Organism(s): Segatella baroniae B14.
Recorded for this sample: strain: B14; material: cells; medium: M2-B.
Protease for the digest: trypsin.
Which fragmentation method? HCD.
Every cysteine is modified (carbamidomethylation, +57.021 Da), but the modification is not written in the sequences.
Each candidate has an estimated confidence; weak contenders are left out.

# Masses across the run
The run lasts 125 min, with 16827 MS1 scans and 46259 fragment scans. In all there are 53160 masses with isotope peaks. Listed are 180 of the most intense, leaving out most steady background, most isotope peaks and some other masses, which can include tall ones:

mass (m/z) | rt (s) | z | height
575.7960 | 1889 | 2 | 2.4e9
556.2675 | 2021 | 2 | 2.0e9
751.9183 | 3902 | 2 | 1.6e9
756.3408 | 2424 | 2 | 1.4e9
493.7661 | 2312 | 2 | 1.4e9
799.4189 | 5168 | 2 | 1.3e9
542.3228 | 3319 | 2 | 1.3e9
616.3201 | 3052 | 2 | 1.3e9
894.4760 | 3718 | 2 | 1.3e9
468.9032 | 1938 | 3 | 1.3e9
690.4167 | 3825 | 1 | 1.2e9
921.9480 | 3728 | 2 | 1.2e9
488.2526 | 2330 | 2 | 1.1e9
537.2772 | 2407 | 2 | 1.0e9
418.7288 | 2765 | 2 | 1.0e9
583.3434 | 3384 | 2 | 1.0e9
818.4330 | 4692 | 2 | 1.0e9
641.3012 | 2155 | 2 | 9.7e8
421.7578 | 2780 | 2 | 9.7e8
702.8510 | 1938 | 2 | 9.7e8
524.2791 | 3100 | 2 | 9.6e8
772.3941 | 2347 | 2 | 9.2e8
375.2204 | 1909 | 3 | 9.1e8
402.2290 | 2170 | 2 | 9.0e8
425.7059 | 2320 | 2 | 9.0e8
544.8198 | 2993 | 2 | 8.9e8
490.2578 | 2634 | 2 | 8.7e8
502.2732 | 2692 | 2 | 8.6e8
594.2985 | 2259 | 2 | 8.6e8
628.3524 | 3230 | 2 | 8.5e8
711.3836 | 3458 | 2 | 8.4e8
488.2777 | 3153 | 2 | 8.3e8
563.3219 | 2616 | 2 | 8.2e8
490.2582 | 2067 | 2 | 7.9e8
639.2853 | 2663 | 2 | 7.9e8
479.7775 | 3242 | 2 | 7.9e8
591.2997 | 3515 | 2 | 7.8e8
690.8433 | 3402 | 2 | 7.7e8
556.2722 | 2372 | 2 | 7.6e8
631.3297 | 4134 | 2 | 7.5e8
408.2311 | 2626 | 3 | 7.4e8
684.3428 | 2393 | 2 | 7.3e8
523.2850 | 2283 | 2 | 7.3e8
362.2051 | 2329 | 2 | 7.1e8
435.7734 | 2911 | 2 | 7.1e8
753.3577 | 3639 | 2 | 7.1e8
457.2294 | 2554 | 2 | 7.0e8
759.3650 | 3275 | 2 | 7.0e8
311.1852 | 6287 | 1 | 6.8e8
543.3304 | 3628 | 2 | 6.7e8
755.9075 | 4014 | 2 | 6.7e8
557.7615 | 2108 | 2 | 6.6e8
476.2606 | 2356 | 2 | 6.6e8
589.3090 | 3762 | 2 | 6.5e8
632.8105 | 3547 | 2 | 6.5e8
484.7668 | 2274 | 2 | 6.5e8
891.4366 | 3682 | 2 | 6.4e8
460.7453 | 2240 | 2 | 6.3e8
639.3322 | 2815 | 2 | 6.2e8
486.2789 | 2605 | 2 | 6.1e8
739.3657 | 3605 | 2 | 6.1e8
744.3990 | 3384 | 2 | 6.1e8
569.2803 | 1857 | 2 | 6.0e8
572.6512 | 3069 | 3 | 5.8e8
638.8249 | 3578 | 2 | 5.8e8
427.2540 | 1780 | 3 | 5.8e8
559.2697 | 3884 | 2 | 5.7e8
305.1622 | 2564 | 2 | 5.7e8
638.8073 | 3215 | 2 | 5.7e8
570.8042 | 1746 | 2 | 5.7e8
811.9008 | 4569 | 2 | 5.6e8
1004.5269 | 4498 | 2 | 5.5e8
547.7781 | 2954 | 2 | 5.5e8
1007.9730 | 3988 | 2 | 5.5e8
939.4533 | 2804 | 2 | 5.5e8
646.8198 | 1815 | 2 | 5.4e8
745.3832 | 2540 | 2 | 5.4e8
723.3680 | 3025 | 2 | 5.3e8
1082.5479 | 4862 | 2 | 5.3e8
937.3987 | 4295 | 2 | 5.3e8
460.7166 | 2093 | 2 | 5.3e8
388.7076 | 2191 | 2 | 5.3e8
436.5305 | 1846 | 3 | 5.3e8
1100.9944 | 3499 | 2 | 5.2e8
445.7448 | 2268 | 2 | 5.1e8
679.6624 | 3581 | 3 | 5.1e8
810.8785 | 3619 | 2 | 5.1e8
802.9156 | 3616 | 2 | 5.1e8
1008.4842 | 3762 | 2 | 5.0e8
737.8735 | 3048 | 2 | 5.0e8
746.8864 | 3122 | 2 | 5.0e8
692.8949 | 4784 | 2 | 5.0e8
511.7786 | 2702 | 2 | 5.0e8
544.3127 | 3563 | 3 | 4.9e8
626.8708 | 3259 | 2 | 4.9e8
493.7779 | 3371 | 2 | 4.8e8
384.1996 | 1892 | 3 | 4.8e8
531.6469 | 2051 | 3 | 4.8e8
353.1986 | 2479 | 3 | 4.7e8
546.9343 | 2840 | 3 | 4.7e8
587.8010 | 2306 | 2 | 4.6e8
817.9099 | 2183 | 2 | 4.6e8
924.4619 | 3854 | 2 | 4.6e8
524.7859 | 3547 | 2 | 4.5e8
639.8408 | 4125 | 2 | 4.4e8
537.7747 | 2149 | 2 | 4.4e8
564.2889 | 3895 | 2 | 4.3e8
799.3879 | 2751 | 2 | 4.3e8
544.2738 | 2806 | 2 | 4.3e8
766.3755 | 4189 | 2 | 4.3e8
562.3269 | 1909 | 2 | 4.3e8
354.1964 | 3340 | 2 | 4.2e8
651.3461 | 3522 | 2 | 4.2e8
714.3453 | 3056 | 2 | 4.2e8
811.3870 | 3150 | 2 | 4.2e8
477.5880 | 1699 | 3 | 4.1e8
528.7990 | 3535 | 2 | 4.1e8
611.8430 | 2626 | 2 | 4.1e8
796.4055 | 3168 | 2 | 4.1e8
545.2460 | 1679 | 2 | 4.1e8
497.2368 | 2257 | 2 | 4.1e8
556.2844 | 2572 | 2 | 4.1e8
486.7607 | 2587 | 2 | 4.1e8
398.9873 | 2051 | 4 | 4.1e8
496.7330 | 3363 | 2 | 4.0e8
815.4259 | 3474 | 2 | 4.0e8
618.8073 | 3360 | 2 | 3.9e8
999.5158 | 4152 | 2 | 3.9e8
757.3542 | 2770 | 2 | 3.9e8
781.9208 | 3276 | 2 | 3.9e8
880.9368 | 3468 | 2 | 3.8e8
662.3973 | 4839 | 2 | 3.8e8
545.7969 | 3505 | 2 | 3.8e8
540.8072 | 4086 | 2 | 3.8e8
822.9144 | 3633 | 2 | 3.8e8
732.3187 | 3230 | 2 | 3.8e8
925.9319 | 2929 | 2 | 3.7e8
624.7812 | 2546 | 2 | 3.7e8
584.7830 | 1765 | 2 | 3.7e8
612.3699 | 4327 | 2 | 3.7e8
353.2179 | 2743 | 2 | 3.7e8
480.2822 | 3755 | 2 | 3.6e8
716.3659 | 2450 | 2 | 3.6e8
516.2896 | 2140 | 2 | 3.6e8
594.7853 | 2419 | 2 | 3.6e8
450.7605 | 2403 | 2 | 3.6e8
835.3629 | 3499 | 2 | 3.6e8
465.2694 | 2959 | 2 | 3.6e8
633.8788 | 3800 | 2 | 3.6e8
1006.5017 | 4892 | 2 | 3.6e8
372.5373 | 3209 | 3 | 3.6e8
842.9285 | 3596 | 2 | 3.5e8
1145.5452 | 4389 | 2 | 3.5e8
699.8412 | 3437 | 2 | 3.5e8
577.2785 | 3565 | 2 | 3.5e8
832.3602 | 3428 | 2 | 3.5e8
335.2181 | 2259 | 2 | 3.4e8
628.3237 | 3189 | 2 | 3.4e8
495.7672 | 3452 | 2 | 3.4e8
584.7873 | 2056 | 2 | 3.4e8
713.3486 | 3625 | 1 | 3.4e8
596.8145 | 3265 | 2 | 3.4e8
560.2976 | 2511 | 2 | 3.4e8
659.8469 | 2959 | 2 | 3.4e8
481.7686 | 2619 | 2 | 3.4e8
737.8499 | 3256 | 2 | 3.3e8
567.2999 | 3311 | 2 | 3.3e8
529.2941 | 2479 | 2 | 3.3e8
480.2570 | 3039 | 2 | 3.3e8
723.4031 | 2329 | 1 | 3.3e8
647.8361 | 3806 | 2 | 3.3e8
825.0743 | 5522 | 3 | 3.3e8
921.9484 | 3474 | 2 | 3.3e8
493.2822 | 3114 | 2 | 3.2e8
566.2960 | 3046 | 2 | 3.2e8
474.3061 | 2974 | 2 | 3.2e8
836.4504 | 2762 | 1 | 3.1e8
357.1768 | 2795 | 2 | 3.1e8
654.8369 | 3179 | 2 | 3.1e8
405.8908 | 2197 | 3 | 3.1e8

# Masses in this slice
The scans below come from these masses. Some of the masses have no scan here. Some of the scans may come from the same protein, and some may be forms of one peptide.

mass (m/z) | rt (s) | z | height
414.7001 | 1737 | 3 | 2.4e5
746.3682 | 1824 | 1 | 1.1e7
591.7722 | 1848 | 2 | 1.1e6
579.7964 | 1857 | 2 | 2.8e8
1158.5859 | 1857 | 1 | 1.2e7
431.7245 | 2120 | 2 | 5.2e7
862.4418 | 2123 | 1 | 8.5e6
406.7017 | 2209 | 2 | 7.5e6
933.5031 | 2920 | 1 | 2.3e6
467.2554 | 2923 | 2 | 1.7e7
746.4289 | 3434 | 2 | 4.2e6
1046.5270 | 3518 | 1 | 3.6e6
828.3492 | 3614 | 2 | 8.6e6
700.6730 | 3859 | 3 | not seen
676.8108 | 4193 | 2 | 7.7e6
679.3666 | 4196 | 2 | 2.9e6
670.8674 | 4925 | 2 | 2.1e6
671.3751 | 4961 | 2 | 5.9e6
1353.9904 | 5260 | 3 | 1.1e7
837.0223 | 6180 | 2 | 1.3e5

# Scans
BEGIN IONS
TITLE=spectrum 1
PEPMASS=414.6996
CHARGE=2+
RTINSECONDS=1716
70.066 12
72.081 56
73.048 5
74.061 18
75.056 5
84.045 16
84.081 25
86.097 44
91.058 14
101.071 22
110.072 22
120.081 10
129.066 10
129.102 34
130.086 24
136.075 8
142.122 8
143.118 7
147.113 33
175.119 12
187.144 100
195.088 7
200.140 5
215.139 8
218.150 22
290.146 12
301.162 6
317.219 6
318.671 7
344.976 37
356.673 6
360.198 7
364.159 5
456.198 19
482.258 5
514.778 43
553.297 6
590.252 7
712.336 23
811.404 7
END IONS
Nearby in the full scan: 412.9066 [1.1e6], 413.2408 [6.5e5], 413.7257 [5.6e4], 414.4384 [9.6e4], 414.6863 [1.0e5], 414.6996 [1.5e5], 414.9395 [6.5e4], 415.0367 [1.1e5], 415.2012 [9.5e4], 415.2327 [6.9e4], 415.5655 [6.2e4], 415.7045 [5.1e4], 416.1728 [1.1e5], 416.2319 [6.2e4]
Plausible peptides: {"GAM[Oxidation]ATSFK": "85%"}
Ions assigned:
147.11: y_1
482.26: y_4
553.30: y_5
129.07: b_2
129.10: y_1-H2O
130.09: y_1-NH3
101.07: a_2
74.06: immonium T
84.08: immonium K-NH3
120.08: immonium F

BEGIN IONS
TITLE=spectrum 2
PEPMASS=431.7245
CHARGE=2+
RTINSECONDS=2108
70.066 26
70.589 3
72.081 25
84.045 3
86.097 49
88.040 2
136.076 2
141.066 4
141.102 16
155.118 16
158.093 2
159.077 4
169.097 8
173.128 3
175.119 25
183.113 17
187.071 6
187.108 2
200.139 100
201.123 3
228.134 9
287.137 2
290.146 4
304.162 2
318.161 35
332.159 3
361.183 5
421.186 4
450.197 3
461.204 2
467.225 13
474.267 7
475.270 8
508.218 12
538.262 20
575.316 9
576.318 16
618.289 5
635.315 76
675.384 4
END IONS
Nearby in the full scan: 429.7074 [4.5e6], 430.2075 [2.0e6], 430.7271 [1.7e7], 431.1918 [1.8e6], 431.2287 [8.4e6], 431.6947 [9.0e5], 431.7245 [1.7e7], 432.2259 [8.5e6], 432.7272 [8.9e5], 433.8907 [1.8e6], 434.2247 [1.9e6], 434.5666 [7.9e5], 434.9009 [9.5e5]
Plausible peptides: {"NIPAYER": "99%"}
Ions assigned:
175.12: y_1
304.16: y_2
467.23: y_3
538.26: y_4
635.32: y_5
318.16: y_5²⁺
228.13: b_2
158.09: y_1-NH3
287.14: y_2-NH3
450.20: y_3-NH3
618.29: y_5-NH3
200.14: a_2
141.10: internal-PA-CO
169.10: internal-PA
332.16: internal-PAY
461.20: internal-PAYE
70.07: immonium P
84.05: immonium E-H2O
86.10: immonium L/I
136.08: immonium Y

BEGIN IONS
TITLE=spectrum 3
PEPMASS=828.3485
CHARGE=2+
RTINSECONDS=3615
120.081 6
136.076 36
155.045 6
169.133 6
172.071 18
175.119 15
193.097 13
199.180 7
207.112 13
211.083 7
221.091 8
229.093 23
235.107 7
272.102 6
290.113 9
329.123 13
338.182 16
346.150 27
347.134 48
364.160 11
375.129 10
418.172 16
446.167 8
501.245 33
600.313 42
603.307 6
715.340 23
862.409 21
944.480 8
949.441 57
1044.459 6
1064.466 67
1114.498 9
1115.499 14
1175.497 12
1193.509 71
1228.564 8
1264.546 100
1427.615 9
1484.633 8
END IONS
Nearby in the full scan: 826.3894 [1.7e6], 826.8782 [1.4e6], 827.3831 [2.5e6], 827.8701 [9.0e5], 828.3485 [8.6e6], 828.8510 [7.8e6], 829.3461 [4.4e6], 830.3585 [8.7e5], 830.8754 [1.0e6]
Plausible peptides: {"GNGYAEDSFDVYYR": "99%"}
Ions assigned:
175.12: y_1
338.18: y_2
501.25: y_3
600.31: y_4
715.34: y_5
862.41: y_6
949.44: y_7
1064.47: y_8
1193.51: y_9
1264.55: y_10
1427.62: y_11
1484.63: y_12
172.07: b_2
229.09: b_3
1175.50: y_9-H2O
155.05: b_2-NH3
211.08: b_3-H2O
375.13: b_4-NH3
446.17: b_5-NH3
193.10: internal-GY-CO
207.11: internal-YA-CO
221.09: internal-GY
235.11: internal-YA
120.08: immonium F
136.08: immonium Y

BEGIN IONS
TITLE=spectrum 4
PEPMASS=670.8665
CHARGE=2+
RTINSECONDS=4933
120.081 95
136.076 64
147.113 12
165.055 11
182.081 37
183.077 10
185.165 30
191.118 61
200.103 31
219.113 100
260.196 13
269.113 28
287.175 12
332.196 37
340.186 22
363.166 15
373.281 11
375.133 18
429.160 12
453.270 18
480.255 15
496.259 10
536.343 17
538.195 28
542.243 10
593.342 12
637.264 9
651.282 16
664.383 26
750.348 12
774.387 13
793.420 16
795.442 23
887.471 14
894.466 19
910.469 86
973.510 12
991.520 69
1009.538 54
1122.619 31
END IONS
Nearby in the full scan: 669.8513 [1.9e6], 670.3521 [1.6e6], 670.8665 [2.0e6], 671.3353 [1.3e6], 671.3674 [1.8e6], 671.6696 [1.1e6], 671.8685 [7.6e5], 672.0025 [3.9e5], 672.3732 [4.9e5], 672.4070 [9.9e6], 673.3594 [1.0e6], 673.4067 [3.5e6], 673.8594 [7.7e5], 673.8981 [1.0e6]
Plausible peptides: {"FALVDMQYILK": "99%"}
Ions assigned:
147.11: y_1
260.20: y_2
373.28: y_3
536.34: y_4
795.44: y_6
910.47: y_7
1009.54: y_8
1122.62: y_9
219.11: b_2
332.20: b_3
991.52: y_8-H2O
191.12: a_2
375.13: internal-DMQ
538.20: internal-DMQY
120.08: immonium F
136.08: immonium Y
Apparently also in the isolation window: ETTDLLNYAPTEALSAFR, 3+, precursor 671.34. Ions: y_4 480.26, y_5 593.34, y_7 793.42, y_8 894.47

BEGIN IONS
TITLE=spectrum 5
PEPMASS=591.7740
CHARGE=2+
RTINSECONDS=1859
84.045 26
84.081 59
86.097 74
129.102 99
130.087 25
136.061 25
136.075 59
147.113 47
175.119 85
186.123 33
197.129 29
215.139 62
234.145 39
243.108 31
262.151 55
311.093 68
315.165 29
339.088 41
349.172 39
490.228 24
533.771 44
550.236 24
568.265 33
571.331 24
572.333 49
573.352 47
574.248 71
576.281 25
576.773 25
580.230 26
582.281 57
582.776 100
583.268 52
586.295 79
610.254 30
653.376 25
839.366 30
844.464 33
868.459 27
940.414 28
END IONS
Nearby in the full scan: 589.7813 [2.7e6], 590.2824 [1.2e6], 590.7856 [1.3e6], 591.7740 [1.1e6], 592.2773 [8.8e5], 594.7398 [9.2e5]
Plausible peptides: {"ANEQLNQVSR plus an aluminium ion in place of three protons (+23.958 Da), site not determined": "40%"}
Ions assigned:
175.12: y_1
262.15: y_2
844.46: y_7
339.09: b_3
580.23: b_5
586.30: y_5-NH3
490.23: y_8-H2O²⁺
311.09: a_3
582.78: prec-H2O²⁺
583.27: prec-NH3²⁺
315.17: internal-QVS
84.05: immonium Q-NH3
86.10: immonium L/I

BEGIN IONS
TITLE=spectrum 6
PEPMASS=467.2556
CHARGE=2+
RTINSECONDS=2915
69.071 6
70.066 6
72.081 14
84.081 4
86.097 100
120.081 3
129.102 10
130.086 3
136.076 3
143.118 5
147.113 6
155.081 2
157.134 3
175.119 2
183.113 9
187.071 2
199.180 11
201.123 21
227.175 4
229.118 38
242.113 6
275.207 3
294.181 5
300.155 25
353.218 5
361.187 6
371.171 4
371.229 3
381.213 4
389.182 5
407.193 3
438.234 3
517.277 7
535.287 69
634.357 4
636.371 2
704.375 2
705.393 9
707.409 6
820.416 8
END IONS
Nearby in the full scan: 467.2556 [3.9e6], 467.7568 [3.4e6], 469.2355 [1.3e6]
Plausible peptides: {"IDAVPGSFK": "99%"}
Ions assigned:
147.11: y_1
294.18: y_2
381.21: y_3
438.23: y_4
535.29: y_5
634.36: y_6
705.39: y_7
820.42: y_8
229.12: b_2
300.16: b_3
129.10: y_1-H2O
130.09: y_1-NH3
517.28: y_5-H2O
201.12: a_2
155.08: internal-PG
187.07: internal-DA
242.11: internal-PGS
389.18: internal-PGSF
70.07: immonium P
72.08: immonium V
84.08: immonium K-NH3
86.10: immonium L/I
120.08: immonium F

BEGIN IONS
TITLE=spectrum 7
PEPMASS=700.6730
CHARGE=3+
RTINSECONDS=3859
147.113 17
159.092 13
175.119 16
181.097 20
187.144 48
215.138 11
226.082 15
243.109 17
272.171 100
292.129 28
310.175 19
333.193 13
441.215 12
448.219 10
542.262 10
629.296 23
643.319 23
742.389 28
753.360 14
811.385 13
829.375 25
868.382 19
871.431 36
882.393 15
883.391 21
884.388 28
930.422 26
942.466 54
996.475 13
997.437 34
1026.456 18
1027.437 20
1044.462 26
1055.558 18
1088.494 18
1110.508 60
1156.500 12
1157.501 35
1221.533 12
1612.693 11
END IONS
Plausible peptides: {"KWQAEVEALNTEASTMYK picked at isotope +1": "99%"}
Ions assigned:
147.11: y_1
310.18: y_2
441.22: y_3
542.26: y_4
629.30: y_5
829.38: y_7
930.42: y_8
1044.46: y_9
643.32: b_5
742.39: b_6
871.43: b_7
942.47: b_8
1055.56: b_9
1026.46: y_9-H2O
1027.44: y_9-NH3
159.09: immonium W

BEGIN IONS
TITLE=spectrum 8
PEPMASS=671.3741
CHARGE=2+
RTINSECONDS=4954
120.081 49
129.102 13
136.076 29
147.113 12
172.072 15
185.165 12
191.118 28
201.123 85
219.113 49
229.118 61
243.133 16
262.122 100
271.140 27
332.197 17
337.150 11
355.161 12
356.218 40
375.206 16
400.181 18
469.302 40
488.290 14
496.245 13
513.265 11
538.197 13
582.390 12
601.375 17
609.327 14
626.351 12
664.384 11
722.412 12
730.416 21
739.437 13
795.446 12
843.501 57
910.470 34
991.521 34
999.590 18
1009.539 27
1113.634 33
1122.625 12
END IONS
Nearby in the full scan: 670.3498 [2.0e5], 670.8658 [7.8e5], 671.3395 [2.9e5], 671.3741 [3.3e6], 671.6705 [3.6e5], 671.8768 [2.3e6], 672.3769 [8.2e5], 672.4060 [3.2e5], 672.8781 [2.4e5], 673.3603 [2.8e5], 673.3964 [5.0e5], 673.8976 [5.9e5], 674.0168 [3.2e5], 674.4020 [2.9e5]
Plausible peptides: {"FALVDMQYILK picked at isotope +1": "90%"}
Ions assigned:
147.11: y_1
795.45: y_6
910.47: y_7
1009.54: y_8
1122.63: y_9
219.11: b_2
332.20: b_3
129.10: y_1-H2O
991.52: y_8-H2O
191.12: a_2
538.20: internal-DMQY
120.08: immonium F
136.08: immonium Y

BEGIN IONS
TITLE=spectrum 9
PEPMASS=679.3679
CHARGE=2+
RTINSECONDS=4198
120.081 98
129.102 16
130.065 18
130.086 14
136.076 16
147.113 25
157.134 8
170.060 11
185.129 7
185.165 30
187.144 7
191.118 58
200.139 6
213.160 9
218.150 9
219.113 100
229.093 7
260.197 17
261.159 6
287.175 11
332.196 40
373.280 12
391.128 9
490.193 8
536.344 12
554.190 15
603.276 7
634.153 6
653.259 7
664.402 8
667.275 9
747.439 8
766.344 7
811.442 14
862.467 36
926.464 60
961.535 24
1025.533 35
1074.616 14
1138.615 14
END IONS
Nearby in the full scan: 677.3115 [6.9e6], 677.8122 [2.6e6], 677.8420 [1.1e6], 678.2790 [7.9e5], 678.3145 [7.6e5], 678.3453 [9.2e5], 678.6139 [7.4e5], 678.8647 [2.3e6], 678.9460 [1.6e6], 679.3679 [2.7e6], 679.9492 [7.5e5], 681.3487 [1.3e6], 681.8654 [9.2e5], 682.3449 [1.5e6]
Plausible peptides: {"FALVDM[Oxidation]QYILK picked at isotope +1": "99%"}
Ions assigned:
147.11: y_1
260.20: y_2
373.28: y_3
536.34: y_4
664.40: y_5
811.44: y_6
926.46: y_7
1025.53: y_8
1138.62: y_9
219.11: b_2
332.20: b_3
129.10: y_1-H2O
130.09: y_1-NH3
747.44: y_6-CH4SO
862.47: y_7-CH4SO
961.54: y_8-CH4SO
1074.62: y_9-CH4SO
191.12: a_2
157.13: internal-AL-CO
185.13: internal-AL
185.17: internal-LV-CO
213.16: internal-LV
391.13: internal-DM[Oxidation]Q
490.19: internal-VDM[Oxidation]Q
554.19: internal-DM[Oxidation]QY
120.08: immonium F
136.08: immonium Y

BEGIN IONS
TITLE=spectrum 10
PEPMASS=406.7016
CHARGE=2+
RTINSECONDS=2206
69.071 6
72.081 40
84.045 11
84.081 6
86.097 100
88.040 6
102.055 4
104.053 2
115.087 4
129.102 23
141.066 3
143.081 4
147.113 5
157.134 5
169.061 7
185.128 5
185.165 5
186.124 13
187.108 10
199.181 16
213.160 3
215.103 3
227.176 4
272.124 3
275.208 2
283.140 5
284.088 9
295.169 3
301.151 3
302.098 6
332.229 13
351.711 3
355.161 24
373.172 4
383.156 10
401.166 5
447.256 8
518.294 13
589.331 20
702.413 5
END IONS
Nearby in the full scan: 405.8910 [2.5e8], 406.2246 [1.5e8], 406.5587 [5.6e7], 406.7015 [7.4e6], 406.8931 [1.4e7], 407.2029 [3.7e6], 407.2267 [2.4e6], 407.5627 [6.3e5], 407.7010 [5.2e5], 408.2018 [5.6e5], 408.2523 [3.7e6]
Plausible peptides: {"GAMATSFK": "40%"}
Ions assigned:
147.11: y_1
129.10: y_1-H2O
84.08: immonium K-NH3
104.05: immonium M
Apparently also in the isolation window: EGDVIIAADGKK, 3+, precursor 405.89. Ions: y_2 275.21, b_3 302.10, y_3 332.23, b_4 401.17, y_4 447.26, y_5 518.29, y_6 589.33, y_7 702.41

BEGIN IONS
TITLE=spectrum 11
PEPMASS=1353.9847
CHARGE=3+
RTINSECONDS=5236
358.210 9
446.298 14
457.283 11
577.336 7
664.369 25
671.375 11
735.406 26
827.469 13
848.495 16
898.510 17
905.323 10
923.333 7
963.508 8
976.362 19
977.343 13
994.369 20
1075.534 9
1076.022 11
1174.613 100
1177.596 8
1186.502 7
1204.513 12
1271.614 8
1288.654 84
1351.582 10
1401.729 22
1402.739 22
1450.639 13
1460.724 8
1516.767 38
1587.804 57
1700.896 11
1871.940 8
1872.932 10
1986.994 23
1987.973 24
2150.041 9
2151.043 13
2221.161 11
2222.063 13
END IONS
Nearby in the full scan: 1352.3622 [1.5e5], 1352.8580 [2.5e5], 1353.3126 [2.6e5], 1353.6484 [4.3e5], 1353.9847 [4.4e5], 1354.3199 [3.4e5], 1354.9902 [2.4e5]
Plausible peptides: unidentified

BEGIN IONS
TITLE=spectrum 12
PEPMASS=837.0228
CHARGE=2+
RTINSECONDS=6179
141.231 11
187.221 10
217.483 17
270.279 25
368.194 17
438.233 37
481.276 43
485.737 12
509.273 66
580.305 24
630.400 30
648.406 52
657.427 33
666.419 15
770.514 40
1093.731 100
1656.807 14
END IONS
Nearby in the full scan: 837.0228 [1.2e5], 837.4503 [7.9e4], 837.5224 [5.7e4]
Plausible peptides: none found

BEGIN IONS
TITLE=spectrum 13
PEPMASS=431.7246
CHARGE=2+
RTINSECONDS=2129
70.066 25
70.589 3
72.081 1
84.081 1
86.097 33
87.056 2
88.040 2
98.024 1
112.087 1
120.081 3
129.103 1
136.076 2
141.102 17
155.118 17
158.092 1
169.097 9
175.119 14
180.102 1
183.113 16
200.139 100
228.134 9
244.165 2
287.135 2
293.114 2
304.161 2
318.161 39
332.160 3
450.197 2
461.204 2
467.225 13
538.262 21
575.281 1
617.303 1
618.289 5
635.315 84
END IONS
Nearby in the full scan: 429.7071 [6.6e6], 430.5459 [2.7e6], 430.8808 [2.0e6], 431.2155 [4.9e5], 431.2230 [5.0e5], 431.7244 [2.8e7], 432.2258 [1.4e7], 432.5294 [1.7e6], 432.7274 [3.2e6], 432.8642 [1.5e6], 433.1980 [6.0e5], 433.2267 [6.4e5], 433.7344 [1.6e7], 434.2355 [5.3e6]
The same precursor as scan 2 and at about the same time. The peaks in common include that scan's b_2, y_1, y_2, y_3, y_4, y_5 and y_5²⁺.
Plausible peptides: {"NIPAYER": "99%"}
Ions assigned:
175.12: y_1
304.16: y_2
467.23: y_3
538.26: y_4
635.32: y_5
318.16: y_5²⁺
228.13: b_2
158.09: y_1-NH3
287.14: y_2-NH3
450.20: y_3-NH3
617.30: y_5-H2O
618.29: y_5-NH3
87.06: a_1
200.14: a_2
141.10: internal-PA-CO
169.10: internal-PA
293.11: internal-YE
332.16: internal-PAY
461.20: internal-PAYE
70.07: immonium P
86.10: immonium L/I
112.09: immonium R-NH3
136.08: immonium Y

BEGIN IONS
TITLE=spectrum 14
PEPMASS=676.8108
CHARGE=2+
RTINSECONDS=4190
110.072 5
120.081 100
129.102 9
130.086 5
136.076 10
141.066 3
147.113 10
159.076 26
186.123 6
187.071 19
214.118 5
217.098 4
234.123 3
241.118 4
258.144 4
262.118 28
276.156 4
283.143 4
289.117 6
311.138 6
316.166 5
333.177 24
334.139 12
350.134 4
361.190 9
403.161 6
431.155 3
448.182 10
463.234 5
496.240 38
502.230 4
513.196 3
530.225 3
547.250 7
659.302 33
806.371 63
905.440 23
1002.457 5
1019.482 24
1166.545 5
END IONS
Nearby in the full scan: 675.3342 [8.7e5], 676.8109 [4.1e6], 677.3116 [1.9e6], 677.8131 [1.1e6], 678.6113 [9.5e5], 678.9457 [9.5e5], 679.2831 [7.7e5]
Plausible peptides: {"DAFNVFYYGEK": "99%"}
Ions assigned:
147.11: y_1
276.16: y_2
333.18: y_3
496.24: y_4
659.30: y_5
806.37: y_6
905.44: y_7
1019.48: y_8
1166.55: y_9
187.07: b_2
334.14: b_3
448.18: b_4
547.25: b_5
129.10: y_1-H2O
130.09: y_1-NH3
258.14: y_2-H2O
1002.46: y_8-NH3
431.16: b_4-NH3
530.23: b_5-NH3
159.08: a_2
186.12: internal-NV-CO
214.12: internal-NV
234.12: internal-FN-CO
262.12: internal-FN
283.14: internal-FY-CO
311.14: internal-FY
350.13: internal-YGE
361.19: internal-FNV
513.20: internal-YYGE
120.08: immonium F
136.08: immonium Y

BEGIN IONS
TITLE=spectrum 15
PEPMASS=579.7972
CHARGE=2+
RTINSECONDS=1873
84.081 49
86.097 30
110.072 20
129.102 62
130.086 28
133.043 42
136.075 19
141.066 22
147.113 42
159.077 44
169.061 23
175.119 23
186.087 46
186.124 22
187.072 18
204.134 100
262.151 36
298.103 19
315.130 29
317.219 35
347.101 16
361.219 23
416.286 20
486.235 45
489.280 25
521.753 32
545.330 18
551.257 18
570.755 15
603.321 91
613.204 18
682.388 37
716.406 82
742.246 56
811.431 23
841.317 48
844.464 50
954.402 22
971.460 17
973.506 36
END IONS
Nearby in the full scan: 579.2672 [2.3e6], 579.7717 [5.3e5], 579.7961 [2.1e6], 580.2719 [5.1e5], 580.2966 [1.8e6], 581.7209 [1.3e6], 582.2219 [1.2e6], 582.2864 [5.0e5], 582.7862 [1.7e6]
Plausible peptides: {"ANEQLNQVSR": "99%"}
Ions assigned:
175.12: y_1
262.15: y_2
361.22: y_3
489.28: y_4
603.32: y_5
716.41: y_6
844.46: y_7
973.51: y_8
186.09: b_2
315.13: b_3
169.06: b_2-NH3
298.10: b_3-NH3
86.10: immonium L/I

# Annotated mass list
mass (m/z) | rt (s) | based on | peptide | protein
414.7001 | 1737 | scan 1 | GAM[Oxidation]ATSFK | DKNYY family protein (D8DUZ0)
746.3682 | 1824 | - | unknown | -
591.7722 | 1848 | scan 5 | ANEQLNQVSR with an aluminium ion in place of three protons (+23.958 Da); the site is not settled (only a guess) | Cationic outer membrane protein OmpH (D8DT45), if the peptide is right
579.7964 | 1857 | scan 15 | ANEQLNQVSR | Cationic outer membrane protein OmpH (D8DT45)
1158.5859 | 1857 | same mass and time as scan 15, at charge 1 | ANEQLNQVSR | Cationic outer membrane protein OmpH (D8DT45)
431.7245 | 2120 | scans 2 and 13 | NIPAYER | Cationic outer membrane protein OmpH (D8DT45)
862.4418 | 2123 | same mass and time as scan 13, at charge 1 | NIPAYER | Cationic outer membrane protein OmpH (D8DT45)
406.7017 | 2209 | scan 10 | GAMATSFK (only a guess) | DKNYY family protein (D8DUZ0), if the peptide is right
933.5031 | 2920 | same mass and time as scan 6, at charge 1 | IDAVPGSFK | DKNYY family protein (D8DUZ0)
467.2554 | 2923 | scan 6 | IDAVPGSFK | DKNYY family protein (D8DUZ0)
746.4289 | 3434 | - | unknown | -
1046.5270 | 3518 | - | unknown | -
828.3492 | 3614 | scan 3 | GNGYAEDSFDVYYR | DKNYY family protein (D8DUZ0)
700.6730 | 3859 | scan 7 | KWQAEVEALNTEASTMYK picked at isotope +1 | Cationic outer membrane protein OmpH (D8DT45)
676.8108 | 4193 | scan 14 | DAFNVFYYGEK | DKNYY family protein (D8DUZ0)
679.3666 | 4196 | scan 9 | FALVDM[Oxidation]QYILK picked at isotope +1 | Cationic outer membrane protein OmpH (D8DT45)
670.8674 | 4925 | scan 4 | FALVDMQYILK | Cationic outer membrane protein OmpH (D8DT45)
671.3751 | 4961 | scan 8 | FALVDMQYILK picked at isotope +1 | Cationic outer membrane protein OmpH (D8DT45)
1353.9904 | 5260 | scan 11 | unknown | -
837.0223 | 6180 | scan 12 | unknown | -

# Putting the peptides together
- Scans 1, 3, 6 and 14: 4 peptides of DKNYY family protein (PBR_1896, D8DUZ0, Segatella baroniae). These scans cover residues 105-113, 122-132, 135-142 and 145-158 of its 163 residues. Scan 10 may belong here too.
- Scans 2, 4, 7, 8, 9, 13 and 15: 4 peptides of Cationic outer membrane protein OmpH (ompH_2, D8DT45, Segatella baroniae). These scans cover residues 22-67 of its 171 residues. Scan 5 may belong here too.